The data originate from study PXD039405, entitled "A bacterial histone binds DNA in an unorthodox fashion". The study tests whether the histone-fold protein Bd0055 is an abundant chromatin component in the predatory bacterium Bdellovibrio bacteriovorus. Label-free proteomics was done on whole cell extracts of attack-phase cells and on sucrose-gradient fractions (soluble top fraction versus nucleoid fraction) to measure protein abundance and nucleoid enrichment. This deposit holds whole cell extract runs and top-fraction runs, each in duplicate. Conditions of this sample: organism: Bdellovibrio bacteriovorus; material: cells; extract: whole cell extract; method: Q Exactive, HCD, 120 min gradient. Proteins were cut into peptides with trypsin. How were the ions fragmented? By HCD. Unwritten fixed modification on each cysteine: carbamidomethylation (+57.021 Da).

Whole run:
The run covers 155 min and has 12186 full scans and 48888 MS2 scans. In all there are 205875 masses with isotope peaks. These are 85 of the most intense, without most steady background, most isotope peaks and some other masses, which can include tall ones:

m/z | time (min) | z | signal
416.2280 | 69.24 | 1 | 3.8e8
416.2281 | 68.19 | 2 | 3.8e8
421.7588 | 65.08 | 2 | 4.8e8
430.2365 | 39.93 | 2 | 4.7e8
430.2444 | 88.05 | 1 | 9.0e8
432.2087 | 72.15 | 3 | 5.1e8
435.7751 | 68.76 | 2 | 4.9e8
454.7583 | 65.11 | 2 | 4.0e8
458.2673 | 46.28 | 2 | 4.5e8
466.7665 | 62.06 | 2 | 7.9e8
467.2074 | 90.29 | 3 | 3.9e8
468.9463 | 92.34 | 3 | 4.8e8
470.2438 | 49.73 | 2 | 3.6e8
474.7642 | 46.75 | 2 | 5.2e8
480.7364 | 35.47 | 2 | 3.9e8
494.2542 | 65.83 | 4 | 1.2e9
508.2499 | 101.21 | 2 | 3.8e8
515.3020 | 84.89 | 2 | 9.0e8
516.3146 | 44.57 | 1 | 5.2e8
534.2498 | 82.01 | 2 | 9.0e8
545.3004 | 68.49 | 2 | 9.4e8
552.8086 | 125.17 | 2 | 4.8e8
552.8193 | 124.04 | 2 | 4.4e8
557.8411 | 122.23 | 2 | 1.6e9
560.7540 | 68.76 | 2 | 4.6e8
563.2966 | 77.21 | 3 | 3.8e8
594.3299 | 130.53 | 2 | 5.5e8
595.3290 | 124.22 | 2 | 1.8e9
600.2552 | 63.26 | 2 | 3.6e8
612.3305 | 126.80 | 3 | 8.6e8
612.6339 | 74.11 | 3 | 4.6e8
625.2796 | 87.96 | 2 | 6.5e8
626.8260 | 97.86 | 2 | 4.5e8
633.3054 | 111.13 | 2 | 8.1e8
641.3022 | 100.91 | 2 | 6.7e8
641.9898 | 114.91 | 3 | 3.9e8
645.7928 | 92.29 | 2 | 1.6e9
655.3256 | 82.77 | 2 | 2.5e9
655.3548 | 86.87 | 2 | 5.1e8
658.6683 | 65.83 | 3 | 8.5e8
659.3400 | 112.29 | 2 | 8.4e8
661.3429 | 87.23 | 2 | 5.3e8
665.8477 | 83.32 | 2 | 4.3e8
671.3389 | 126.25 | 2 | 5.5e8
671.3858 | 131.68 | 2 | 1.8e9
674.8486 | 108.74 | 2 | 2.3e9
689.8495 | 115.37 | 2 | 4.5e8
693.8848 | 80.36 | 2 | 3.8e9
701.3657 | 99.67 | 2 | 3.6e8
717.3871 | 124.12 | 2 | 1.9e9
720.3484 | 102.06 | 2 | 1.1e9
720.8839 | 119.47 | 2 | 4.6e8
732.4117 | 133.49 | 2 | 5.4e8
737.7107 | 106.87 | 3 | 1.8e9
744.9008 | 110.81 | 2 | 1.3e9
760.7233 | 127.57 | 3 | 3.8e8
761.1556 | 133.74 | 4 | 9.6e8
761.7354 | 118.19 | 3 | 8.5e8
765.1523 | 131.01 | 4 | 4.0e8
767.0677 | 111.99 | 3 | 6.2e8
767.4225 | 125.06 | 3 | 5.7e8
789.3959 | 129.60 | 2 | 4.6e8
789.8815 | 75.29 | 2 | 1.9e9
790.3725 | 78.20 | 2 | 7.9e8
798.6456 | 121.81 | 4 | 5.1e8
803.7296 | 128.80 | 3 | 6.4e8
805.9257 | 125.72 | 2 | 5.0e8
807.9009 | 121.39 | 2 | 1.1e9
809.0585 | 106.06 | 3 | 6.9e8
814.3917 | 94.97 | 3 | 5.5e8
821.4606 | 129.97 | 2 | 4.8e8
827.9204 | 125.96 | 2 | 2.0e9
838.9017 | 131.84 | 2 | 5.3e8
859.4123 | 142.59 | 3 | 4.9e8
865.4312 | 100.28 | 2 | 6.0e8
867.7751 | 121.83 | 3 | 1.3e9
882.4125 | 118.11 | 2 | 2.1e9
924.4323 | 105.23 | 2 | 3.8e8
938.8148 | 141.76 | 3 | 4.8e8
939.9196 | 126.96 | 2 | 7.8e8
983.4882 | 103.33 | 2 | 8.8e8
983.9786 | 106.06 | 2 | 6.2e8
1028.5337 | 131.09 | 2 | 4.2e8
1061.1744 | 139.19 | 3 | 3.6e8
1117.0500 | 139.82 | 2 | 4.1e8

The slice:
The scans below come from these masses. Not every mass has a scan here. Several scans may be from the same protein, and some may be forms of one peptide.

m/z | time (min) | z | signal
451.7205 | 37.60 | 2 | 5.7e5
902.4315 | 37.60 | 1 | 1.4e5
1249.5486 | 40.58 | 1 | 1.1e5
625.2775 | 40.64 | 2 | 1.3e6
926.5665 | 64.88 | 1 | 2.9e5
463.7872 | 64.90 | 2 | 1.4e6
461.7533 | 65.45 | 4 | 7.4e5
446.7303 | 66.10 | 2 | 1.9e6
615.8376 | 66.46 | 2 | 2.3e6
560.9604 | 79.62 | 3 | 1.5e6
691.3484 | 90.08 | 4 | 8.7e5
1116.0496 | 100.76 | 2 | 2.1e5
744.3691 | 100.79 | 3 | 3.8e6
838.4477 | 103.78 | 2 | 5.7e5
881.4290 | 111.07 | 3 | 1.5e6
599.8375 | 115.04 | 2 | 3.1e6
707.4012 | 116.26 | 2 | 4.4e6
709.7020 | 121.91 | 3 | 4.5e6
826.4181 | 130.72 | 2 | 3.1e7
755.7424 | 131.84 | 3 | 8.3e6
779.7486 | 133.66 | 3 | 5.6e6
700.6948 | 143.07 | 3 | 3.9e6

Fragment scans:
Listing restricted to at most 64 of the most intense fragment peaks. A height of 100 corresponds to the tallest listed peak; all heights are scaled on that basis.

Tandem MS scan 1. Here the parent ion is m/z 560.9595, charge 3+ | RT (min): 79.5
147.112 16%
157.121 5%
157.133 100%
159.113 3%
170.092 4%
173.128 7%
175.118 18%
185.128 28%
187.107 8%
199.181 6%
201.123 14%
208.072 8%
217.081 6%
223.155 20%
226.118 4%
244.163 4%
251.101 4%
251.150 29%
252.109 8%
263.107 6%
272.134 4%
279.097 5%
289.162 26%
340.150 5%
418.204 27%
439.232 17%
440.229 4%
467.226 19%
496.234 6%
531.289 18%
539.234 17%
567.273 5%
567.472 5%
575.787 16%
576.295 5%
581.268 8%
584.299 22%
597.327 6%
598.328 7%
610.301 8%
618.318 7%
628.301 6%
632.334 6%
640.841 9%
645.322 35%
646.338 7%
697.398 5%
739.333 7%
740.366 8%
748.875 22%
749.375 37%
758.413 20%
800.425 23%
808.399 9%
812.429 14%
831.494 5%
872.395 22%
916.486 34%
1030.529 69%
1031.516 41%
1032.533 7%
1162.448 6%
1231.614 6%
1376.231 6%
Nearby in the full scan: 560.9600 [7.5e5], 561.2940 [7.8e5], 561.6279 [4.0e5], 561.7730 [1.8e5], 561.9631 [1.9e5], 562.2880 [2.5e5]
Ions assigned: y1 +R (175.118) | y2 +N (289.162) | y3 +E (418.204) | y4 +I (531.289) | y5 +N (645.322) | y6 +L (758.413) | y8 +GT (916.486) | y9 +N (1030.529) | y10^2 +H (584.299) | y11^2 +L (640.841) | y13^2 +TD (748.875) | b2 +AI (185.128) | b11^2 (575.787) | b12^2 +I (632.334) | y2-17 (272.134) | y5-17 (628.301) | y13-17^2 (740.366) | b11-17^2 (567.273) | a2 (157.133) | internal-TD (217.081) | internal-LH-28 (223.155) | internal-LH (251.150) | internal-HN (252.109) | internal-TDLH (467.226) | y13^2 13C (749.375)
Peptide: AITDLHNGTLNIENR
Probability: 99%

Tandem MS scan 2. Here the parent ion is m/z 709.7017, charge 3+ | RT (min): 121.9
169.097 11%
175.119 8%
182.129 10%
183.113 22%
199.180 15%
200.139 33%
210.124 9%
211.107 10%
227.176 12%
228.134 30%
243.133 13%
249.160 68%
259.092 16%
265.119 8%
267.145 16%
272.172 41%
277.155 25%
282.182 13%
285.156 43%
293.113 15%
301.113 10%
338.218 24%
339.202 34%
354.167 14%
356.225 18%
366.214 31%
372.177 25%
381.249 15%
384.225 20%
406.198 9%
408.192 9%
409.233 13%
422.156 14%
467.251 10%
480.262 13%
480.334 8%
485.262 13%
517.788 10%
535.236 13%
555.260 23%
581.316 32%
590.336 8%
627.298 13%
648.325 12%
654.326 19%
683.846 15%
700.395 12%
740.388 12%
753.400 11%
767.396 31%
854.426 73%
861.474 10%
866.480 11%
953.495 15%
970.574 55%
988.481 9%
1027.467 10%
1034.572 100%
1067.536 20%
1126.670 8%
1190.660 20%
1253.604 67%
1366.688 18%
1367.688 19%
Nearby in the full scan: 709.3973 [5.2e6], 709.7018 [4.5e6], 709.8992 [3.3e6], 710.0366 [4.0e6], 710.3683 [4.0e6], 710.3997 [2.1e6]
Ions assigned: y1 +R (175.119) | y2 +P (272.172) | y3 +H (409.233) | y5 +TA (581.316) | y6 +W (767.396) | y7 +S (854.426) | y8 +V (953.495) | y9 +N (1067.536) | y11 +GE (1253.604) | y12 +I (1366.688) | y12^2 (683.846) | y13^2 +L (740.388) | b2 +LY (277.155) | b3 +E (406.198) | b4 +E (535.236) | b5 +L (648.325) | a2 (249.160) | internal-GEN (301.113) | internal-EEL-18 (354.167) | internal-EEL (372.177) | internal-YEE (422.156) | internal-EELL (485.262) | y12 13C (1367.688)
Peptide: LYEELLIGENVSWTAHPR
Probability: 99%
Probable co-eluting peptide: QVGVPALVVFM[Oxidation]NK, 2+, precursor 709.40. Ions: b2 (228.134) | b3 (285.156) | b4 (384.225) | y3 (408.192) | y4 (555.260) | y5 (654.326) | y6 (753.400) | y7 (866.480) | y9 (1034.572) | y11 (1190.660)

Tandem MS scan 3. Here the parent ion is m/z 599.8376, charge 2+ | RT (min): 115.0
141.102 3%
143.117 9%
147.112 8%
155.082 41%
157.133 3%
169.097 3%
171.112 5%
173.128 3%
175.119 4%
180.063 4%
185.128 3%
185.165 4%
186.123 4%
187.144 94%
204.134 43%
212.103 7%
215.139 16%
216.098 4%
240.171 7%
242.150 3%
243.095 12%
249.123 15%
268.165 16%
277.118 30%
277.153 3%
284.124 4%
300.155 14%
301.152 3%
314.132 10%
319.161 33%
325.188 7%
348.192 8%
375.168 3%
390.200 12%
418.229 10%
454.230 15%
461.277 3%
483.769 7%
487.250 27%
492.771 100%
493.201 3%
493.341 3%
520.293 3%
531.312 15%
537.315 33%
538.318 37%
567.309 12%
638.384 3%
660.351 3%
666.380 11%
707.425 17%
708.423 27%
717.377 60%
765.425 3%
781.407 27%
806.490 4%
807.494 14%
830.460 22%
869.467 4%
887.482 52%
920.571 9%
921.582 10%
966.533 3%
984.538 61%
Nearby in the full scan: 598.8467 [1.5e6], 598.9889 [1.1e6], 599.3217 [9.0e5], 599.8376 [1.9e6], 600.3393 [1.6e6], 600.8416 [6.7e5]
Ions assigned: y1 +K (147.112) | y2 +G (204.134) | y3 +D (319.161) | y4 +V (418.229) | y5 +L (531.312) | y6 +E (660.351) | y7 +G (717.377) | y8 +I (830.460) | y9 +G (887.482) | y10 +P (984.538) | y10^2 (492.771) | b2 +TL (215.139) | y2-18 (186.123) | y3-18 (301.152) | y9-18 (869.467) | y10-18^2 (483.769) | a2 (187.144) | internal-GI-28 (143.117) | internal-PG (155.082) | internal-GI (171.112) | internal-LPG (268.165) | internal-IGE (300.155) | internal-PGIG (325.188) | internal-PGIGE (454.230) | internal-PGIGEL (567.309)
Peptide: TLPGIGELVDGK
Probability: 99%
Probable co-eluting peptide: LAYLLQYQNSIPADGK, 3+, precursor 598.65. Ions: b2 (185.128) | b3 (348.192) | y4 (390.200) | b4 (461.277) | y5 (487.250)

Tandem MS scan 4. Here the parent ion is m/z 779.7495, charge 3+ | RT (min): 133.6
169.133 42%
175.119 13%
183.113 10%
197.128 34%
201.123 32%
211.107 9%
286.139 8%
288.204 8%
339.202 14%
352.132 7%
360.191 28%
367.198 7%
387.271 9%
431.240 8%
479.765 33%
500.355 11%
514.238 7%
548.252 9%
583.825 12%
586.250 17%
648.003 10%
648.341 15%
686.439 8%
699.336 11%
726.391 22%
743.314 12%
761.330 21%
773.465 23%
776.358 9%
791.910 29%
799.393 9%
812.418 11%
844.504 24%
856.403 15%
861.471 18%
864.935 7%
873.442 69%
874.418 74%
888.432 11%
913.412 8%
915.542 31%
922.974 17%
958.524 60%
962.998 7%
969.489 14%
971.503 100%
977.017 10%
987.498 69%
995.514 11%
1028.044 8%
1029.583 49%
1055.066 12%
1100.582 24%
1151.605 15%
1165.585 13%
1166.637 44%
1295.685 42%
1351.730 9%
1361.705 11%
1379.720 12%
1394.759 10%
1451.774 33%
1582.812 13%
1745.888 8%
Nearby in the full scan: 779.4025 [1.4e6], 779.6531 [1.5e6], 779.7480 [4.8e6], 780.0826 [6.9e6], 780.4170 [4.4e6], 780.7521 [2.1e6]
Ions assigned: y7 (861.471) | y7^2 (431.240) | y8 +P (958.524) | y8^2 (479.765) | y17^2 (977.017) | y19^2 +GV (1055.066) | b3 +EVG (286.139) | b13 (1379.720) | b2-18 (211.107) | b4-18 (367.198) | b11-18 (1165.585) | b13-18 (1361.705) | a2 (201.123)
Peptide: EVGVEDLLGRDPVPPFEDLIK
Probability: 90%

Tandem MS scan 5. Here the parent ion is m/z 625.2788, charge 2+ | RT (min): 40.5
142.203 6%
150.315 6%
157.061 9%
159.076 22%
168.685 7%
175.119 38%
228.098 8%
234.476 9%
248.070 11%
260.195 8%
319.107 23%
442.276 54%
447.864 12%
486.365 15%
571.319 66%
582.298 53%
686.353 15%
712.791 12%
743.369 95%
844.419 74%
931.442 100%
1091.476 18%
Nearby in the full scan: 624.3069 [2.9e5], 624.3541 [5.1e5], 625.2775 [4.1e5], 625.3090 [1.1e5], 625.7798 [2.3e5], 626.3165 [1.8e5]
Ions assigned: y1 +R (175.119) | y4 +PAV (442.276) | y5 +E (571.319) | y7 +GD (743.369) | y8 +T (844.419) | y9 +S (931.442) | y10 +C (1091.476) | b2 +SA (159.076) | b3 +C (319.107) | internal-CS (248.070)
Peptide: SACSTGDEPAVR
Probability: 99%

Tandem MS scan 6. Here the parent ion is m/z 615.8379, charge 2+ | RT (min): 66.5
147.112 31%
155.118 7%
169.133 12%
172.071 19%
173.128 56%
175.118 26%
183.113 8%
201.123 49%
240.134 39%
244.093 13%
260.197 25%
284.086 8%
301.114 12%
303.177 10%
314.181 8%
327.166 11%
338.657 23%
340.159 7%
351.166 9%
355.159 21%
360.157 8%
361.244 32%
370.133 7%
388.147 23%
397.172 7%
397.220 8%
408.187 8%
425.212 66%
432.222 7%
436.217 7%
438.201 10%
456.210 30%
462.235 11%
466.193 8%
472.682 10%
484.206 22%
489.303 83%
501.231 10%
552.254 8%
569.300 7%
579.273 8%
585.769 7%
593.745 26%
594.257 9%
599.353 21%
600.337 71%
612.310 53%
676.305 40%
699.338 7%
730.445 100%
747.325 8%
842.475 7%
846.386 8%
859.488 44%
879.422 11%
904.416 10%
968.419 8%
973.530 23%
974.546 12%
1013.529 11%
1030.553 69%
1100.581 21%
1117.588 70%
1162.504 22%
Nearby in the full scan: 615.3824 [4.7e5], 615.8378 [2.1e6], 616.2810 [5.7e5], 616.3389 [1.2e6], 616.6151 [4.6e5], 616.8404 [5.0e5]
Ions assigned: y1 +K (147.112) | y2 +L (260.197) | y3 +T (361.244) | y5 +GA (489.303) | y7 +IQ (730.445) | y8 +E (859.488) | y9 +N (973.530) | y10 +G (1030.553) | y11 +S (1117.588) | b2 +LS (201.123) | b5 +GNE (501.231) | y6-18 (599.353) | y6-17 (600.337) | y10-17 (1013.529) | b2-18 (183.113) | b3-18 (240.134) | b4-17 (355.159) | b5-17 (484.206) | a2 (173.128) | internal-GN (172.071) | internal-NE (244.093) | internal-GNE (301.114) | internal-SGNE (388.147)
Peptide: LSGNEIQGATLK
Probability: 99%

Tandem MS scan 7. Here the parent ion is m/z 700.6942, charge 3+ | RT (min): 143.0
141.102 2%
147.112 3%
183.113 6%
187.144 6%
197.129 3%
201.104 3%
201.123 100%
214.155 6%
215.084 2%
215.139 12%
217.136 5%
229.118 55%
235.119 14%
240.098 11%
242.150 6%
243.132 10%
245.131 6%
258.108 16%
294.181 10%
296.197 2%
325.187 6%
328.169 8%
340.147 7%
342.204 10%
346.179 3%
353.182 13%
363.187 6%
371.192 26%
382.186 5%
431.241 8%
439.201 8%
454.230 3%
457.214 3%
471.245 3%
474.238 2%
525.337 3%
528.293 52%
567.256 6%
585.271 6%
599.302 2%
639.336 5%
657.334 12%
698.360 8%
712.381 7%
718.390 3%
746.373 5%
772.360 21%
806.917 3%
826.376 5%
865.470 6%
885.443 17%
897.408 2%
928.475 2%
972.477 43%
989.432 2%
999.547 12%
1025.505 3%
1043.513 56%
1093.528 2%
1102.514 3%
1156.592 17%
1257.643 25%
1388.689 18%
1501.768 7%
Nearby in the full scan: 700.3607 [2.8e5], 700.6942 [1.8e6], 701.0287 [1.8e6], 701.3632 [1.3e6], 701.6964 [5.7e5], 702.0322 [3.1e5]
Ions assigned: y1 +K (147.112) | y2 +F (294.181) | y3 +H (431.241) | y4 +P (528.293) | y5 +E (657.334) | y6 +D (772.360) | y7 +L (885.443) | y8 +S (972.477) | y9 +A (1043.513) | y10 +I (1156.592) | y11 +T (1257.643) | y12 +M (1388.689) | y13 +L (1501.768) | b2 +DL (229.118) | b3 +I (342.204) | b4 +E (471.245) | b5 +Q (599.302) | b6 +L (712.381) | y9-18 (1025.505) | a2 (201.123) | internal-TI-28 (187.144) | internal-TI-18 (197.129) | internal-QL-28 (214.155) | internal-TI (215.139) | internal-LM-28 (217.136) | internal-PH (235.119) | internal-EQ-18 (240.098) | internal-QL (242.150) | internal-IE (243.132) | internal-LM (245.131) | internal-EQ (258.108) | internal-LMT-18 (328.169) | internal-LMT (346.179) | internal-IEQ-18 (353.182) | internal-IEQ (371.192) | internal-PHF (382.186) | internal-QLMT (474.238)
Peptide: DLIEQLMTIASLDEPHFK
Probability: 99%

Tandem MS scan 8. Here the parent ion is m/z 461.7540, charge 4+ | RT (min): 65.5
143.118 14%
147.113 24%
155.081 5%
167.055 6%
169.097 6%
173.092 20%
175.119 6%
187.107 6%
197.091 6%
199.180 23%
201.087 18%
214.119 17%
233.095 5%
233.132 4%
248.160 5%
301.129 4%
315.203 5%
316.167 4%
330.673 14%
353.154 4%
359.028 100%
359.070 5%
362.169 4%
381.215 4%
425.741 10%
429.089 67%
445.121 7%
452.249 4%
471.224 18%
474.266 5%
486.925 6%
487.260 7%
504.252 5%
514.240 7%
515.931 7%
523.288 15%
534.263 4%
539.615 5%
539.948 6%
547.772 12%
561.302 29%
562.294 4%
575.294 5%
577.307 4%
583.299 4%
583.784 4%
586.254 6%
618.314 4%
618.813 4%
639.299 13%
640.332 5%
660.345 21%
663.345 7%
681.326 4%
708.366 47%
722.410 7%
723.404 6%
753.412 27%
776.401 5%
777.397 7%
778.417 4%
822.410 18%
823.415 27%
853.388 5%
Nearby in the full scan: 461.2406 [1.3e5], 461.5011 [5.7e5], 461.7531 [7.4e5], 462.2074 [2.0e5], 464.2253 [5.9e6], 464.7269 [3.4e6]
Ions assigned: y1 +K (147.113) | y3 +AY (381.215) | y4 +A (452.249) | y5 +A (523.288) | y6 +H (660.345) | y6^2 (330.673) | y7 +Y (823.415) | y10^2 +QTI (583.299) | y13^3 +HGV (486.925) | y14^3 +S (515.931) | y15^3 +A (539.615) | y16^3 +I (577.307) | a2 (199.180) | internal-AAA (214.119) | internal-ASHG (353.154) | y13^3 13C (487.260) | y15^3 13C (539.948)
Peptide: IIASHGVQTIYHAAAYK with an M+1 precursor
Probability: 99%

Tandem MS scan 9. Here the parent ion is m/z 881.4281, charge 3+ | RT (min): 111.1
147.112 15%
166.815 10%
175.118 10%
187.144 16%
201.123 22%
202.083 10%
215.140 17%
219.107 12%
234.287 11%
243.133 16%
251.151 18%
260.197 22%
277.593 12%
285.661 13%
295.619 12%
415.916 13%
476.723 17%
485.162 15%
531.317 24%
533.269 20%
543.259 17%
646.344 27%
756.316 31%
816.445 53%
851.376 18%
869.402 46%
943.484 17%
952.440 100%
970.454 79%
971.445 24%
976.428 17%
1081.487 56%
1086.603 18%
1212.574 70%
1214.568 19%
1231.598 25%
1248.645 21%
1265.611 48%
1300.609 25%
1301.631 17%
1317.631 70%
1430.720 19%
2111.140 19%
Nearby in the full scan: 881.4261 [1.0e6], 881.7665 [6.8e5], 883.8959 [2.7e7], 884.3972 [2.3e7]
Ions assigned: y1 +K (147.112) | y2 +L (260.197) | y5 +AEA (531.317) | y6 +D (646.344) | y8 +GL (816.445) | y13 (1317.631) | y14 +I (1430.720) | b2 +IH (251.151) | b7 (756.316) | b8 +L (869.402) | b9 +T (970.454) | b11 +IE (1212.574) | y13-17 (1300.609) | b8-18 (851.376) | b9-18 (952.440) | b9-18^2 (476.723) | b10-18^2 (533.269) | internal-LT-28 (187.144) | internal-SL (201.123) | internal-LT (215.140) | internal-IE (243.133)
Peptide: IHESSDSLTIEISDNGQGLDAEALK
Probability: 90%

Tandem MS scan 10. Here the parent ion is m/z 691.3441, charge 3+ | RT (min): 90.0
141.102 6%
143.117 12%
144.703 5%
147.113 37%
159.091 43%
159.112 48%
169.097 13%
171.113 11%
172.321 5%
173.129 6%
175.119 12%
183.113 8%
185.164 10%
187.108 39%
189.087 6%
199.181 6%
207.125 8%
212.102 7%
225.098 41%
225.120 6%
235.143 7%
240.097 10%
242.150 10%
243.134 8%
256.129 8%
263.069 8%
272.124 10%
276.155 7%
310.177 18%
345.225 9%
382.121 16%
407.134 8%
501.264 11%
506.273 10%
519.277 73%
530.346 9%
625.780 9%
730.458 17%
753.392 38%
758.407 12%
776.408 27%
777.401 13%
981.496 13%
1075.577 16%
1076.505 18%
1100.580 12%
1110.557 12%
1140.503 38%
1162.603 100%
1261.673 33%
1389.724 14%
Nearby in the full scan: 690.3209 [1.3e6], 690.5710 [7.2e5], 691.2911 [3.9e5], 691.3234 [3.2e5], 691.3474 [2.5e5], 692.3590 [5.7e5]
Ions assigned: y1 +K (147.113) | y5 (519.277) | y7 +PH (753.392) | y9 +DL (981.496) | y10 +E (1110.557) | b2 +HS (225.098) | b5 +PAL (506.273) | b8 +AQA (776.408) | y5-18 (501.264) | b8-18 (758.407) | internal-SPA (256.129) | immonium W (159.091)
Peptide: HSPALAQAWEDLPHPTSSK
Probability: 90%

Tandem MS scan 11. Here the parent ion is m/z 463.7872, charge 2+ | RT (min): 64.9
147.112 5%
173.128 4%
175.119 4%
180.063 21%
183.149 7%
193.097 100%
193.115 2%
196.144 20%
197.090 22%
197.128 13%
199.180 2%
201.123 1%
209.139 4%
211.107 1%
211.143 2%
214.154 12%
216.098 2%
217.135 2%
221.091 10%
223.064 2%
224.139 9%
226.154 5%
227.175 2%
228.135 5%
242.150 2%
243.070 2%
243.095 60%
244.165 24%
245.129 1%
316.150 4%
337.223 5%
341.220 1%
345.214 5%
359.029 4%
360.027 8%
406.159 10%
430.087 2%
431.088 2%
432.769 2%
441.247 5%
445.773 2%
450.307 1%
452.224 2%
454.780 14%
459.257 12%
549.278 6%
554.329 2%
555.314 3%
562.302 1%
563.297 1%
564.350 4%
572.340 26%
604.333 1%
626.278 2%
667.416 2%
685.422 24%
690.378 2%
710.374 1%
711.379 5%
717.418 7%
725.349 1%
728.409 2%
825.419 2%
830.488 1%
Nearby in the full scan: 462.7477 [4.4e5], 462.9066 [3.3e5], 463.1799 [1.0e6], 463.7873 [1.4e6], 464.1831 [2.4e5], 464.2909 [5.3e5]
Ions assigned: y1 +K (147.112) | y2 +P (244.165) | y3 +T (345.214) | y4 +N (459.257) | y5 +L (572.340) | y6 +I (685.422) | b2 +QI (242.150) | y2-18 (226.154) | y4-18 (441.247) | y5-18 (554.329) | y5-17 (555.314) | y6-18 (667.416) | b2-18 (224.139) | b3-18 (337.223) | b4-18 (450.307) | b5-18 (564.350) | a2 (214.154) | parent-18^2 (454.780) | internal-ILN (341.220)
Peptide: QIILNTPK
Probability: 99%

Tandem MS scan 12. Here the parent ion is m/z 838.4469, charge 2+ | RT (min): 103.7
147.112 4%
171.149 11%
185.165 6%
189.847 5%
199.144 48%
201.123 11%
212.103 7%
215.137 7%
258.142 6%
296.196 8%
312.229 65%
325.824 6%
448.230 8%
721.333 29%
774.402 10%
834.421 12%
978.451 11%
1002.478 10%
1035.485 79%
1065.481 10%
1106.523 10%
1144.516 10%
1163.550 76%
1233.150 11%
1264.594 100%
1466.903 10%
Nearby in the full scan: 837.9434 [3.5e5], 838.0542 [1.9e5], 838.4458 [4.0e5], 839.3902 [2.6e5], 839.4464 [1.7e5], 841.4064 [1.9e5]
Ions assigned: y3 +LCR (448.230) | y6 +GSE (721.333) | y7 +I (834.421) | y9 +GS (978.451) | y10 +G (1035.485) | y11 +A (1106.523) | y12 +G (1163.550) | y13 +T (1264.594) | b2 +VV (199.144) | b3 +L (312.229) | a2 (171.149) | internal-VT (201.123) | internal-VTG (258.142)
Peptide: VVLVTGAGGSIGSELCR with an M+1 precursor
Probability: 99%

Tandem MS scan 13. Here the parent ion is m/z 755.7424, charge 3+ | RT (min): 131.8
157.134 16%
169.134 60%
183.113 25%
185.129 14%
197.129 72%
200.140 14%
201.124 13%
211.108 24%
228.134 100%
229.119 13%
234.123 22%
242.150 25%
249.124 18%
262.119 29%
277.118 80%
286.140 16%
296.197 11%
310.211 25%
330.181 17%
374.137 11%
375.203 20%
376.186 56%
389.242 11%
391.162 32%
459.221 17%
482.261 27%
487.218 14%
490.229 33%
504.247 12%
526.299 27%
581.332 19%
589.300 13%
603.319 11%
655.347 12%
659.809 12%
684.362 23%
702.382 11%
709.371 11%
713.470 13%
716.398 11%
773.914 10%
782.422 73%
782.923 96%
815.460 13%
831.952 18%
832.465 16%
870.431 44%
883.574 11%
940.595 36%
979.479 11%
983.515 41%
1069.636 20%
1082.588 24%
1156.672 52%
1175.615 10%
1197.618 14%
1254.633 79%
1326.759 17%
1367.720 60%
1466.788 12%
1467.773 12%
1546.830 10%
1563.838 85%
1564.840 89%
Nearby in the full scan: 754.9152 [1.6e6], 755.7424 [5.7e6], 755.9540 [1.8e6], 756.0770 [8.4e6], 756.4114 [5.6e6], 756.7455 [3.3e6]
Ions assigned: y3 +LEK (389.242) | y4 +H (526.299) | y5 +E (655.347) | y7 +NT (870.431) | y8 +L (983.515) | y9 +V (1082.588) | y10 +D (1197.618) | y11 +G (1254.633) | y12 +L (1367.720) | y12^2 (684.362) | y13 +V (1466.788) | y14 +P (1563.838) | y14^2 (782.422) | y15^2 +V (831.952) | b2 +IN (228.134) | b3 +F (375.203) | b4 +E (504.247) | b5 +V (603.319) | b6 +V (702.382) | y14-17^2 (773.914) | b2-17 (211.108) | b4-17 (487.218) | a2 (200.140) | internal-VP-28 (169.134) | internal-VP (197.129) | internal-EV-28 (201.124) | internal-EV (229.119) | internal-NF-28 (234.123) | internal-FE-28 (249.124) | internal-NF (262.119) | internal-FE (277.118) | internal-LGD (286.140) | internal-VVP (296.197) | internal-PVL (310.211) | internal-FEV (376.186) | internal-NFE (391.162) | internal-PVLGD (482.261) | internal-NFEV (490.229) | internal-PVLGDV (581.332) | y14^2 13C (782.923) | y14 13C (1564.840)
Peptide: INFEVVPVLGDVLNTEHLEK
Probability: 99%

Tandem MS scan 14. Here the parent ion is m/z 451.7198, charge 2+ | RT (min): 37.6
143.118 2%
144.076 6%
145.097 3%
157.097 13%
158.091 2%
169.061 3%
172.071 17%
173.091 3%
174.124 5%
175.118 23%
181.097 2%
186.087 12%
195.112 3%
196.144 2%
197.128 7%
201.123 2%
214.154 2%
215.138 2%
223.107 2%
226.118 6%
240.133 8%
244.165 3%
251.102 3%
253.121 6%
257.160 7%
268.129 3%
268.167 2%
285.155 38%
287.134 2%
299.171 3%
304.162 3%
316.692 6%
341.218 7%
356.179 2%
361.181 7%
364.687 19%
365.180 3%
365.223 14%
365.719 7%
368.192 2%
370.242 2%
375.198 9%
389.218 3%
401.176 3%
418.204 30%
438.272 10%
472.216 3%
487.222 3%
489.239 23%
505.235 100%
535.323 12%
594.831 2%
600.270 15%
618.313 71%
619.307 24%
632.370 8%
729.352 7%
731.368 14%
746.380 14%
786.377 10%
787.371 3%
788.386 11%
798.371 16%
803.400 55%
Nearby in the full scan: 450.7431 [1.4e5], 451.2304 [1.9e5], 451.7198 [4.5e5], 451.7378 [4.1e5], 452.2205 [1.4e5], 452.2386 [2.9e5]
Ions assigned: y1 +R (175.118) | y2 +E (304.162) | y3 +A (375.198) | y4 +N (489.239) | y6 +LE (731.368) | y7 +G (788.386) | b2 +NG (172.071) | b3 +L (285.155) | y1-17 (158.091) | y2-17 (287.134) | y4-17 (472.216) | y5-18 (600.270) | b3-17 (268.129) | a2 (144.076) | a3 (257.160)
Peptide: NGLENAER
Probability: 99%
Probable co-eluting peptide: VGQLSGGER, 2+, precursor 451.74. Ions: b2 (157.097) | y3 (361.181) | y4 (418.204) | y5 (505.235) | y7 (746.380) | y8 (803.400)

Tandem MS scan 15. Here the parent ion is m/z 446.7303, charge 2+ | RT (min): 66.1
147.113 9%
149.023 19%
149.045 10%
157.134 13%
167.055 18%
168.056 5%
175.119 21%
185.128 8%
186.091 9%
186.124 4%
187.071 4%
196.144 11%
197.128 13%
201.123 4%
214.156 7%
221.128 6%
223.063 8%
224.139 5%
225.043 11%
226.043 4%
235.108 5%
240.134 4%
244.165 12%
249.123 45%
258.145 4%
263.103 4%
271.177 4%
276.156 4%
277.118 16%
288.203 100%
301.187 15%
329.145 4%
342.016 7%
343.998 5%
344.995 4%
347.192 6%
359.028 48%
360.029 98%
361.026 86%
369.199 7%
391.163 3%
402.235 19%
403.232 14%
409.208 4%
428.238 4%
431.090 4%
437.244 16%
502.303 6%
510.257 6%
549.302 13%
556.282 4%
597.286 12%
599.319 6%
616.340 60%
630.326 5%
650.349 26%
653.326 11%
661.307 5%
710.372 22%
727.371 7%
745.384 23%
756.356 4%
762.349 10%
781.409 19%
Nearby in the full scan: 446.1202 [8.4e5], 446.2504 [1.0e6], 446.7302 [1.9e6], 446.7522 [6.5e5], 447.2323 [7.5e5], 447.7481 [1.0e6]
Ions assigned: y1 +R (175.119) | y2 +I (288.203) | y3 +D (403.232) | y4 +V (502.303) | y5 +N (616.340) | y6 +E (745.384) | b2 +FE (277.118) | b3 +N (391.163) | y2-17 (271.177) | y5-17 (599.319) | y6-18 (727.371) | a2 (249.123) | internal-NVD (329.145)
Peptide: FENVDIR
Probability: 99%
Probable co-eluting peptide: QLTFTGPK, 2+, precursor 446.25. Ions: y1 (147.113) | y2 (244.165) | y3 (301.187) | y4 (402.235) | y5 (549.302) | y6 (650.349)

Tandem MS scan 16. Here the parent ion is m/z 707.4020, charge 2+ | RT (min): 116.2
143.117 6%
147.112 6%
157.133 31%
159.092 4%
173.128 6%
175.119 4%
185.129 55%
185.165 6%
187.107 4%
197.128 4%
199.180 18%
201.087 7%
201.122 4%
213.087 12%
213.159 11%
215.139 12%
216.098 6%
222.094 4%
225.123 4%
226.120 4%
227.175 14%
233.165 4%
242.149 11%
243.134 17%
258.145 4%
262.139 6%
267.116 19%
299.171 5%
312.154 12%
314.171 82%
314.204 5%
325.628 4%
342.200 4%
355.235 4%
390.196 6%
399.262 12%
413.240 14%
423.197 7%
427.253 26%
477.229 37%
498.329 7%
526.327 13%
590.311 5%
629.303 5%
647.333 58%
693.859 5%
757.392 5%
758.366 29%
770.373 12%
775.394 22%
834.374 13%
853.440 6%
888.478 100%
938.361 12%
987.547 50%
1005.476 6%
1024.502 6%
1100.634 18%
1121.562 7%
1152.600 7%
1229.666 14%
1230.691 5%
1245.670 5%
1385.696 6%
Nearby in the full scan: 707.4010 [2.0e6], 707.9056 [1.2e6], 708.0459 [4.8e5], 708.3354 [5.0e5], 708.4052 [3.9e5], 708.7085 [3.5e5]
Ions assigned: y1 +K (147.112) | y2 +D (262.139) | y3 +Q (390.196) | y4 +S (477.229) | y5 +L (590.311) | y6 +G (647.333) | y7 +Q (775.394) | y8 +L (888.478) | y9 +V (987.547) | y10 +L (1100.634) | y11 +E (1229.666) | b2 +LA (185.129) | b3 +E (314.171) | b4 +L (427.253) | b5 +V (526.327) | y7-18 (757.392) | y7-17 (758.366) | a2 (157.133) | a4 (399.262) | a5 (498.329) | internal-LS-28 (173.128) | internal-LV-28 (185.165) | internal-AE (201.087) | internal-LS (201.122) | internal-LV (213.159) | internal-EL-28 (215.139) | internal-SQ (216.098) | internal-EL-18 (225.123) | internal-LQ (242.149) | internal-EL (243.134) | internal-GLS (258.145) | internal-LQG (299.171) | internal-ELV (342.200) | internal-AELV (413.240)
Peptide: LAELVLQGLSQDK
Probability: 99%

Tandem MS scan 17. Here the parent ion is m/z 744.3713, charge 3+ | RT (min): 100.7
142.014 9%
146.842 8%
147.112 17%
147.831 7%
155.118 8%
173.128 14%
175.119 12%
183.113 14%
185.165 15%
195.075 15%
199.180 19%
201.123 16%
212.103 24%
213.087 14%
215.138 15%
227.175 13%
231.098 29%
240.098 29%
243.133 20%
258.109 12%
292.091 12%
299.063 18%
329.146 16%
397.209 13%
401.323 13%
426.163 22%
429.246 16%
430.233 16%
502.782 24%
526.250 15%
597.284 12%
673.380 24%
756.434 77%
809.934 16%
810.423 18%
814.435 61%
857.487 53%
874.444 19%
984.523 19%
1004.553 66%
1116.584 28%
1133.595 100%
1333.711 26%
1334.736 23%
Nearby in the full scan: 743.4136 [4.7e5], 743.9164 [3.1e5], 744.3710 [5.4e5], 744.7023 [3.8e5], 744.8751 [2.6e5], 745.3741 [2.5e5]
Ions assigned: y1 +K (147.112) | y4 +PGE (430.233) | y7 +GLR (756.434) | y8 +T (857.487) | y8^2 (429.246) | y9 +F (1004.553) | y9^2 (502.782) | y10 +E (1133.595) | y12 +SI (1333.711) | y15^2 +GDI (809.934) | b2 +NP (212.103) | y10-17 (1116.584) | b2-17 (195.075) | internal-IS-28 (173.128) | internal-IS-18 (183.113) | internal-IS (201.123) | internal-PD (213.087) | internal-IE-28 (215.138) | internal-IE (243.133)
Peptide: NPDTGQGDISIEFTGLRPGEK
Probability: 90%

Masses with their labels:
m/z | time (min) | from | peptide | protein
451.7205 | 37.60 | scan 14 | NGLENAER | kdpD
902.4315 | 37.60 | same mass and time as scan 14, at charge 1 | NGLENAER | kdpD
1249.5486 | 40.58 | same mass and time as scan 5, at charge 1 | SACSTGDEPAVR | wbpM
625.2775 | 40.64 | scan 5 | SACSTGDEPAVR | wbpM
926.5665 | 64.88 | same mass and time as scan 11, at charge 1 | QIILNTPK | wbpM
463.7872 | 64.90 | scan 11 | QIILNTPK | wbpM
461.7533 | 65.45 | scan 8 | IIASHGVQTIYHAAAYK with an M+1 precursor | wbpM
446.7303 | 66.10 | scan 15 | FENVDIR | wbpM
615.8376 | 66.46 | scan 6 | LSGNEIQGATLK | kdpD
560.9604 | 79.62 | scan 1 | AITDLHNGTLNIENR | kdpD
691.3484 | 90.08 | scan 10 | HSPALAQAWEDLPHPTSSK | kdpD
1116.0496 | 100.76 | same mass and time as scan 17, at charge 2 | NPDTGQGDISIEFTGLRPGEK | wbpM
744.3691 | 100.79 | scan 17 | NPDTGQGDISIEFTGLRPGEK | wbpM
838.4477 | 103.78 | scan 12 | VVLVTGAGGSIGSELCR with an M+1 precursor | wbpM
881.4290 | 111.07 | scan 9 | IHESSDSLTIEISDNGQGLDAEALK | kdpD
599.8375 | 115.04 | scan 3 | TLPGIGELVDGK | wbpM
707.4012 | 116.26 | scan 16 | LAELVLQGLSQDK | wbpM
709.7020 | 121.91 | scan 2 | LYEELLIGENVSWTAHPR | wbpM
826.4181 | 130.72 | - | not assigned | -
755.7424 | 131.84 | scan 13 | INFEVVPVLGDVLNTEHLEK | wbpM
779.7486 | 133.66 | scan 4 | EVGVEDLLGRDPVPPFEDLIK | wbpM
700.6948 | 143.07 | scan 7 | DLIEQLMTIASLDEPHFK | kdpD

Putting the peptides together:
- Scans 1, 6, 7, 9, 10 and 14: 6 peptides of histidine kinase (kdpD, Q6MLZ7). These scans cover residues 144-162, 342-359, 410-417, 427-451 and 481-507 of its 514 residues.
- Scans 2, 3, 4, 5, 8, 11, 12, 13, 15, 16 and 17: 11 peptides of Nucleotide sugar epimerase/dehydratase (wbpM, Q6MMD5). These scans cover residues 238-244, 247-258, 266-286, 293-317, 341-377, 433-445, 541-579 and 602-613 of its 626 residues.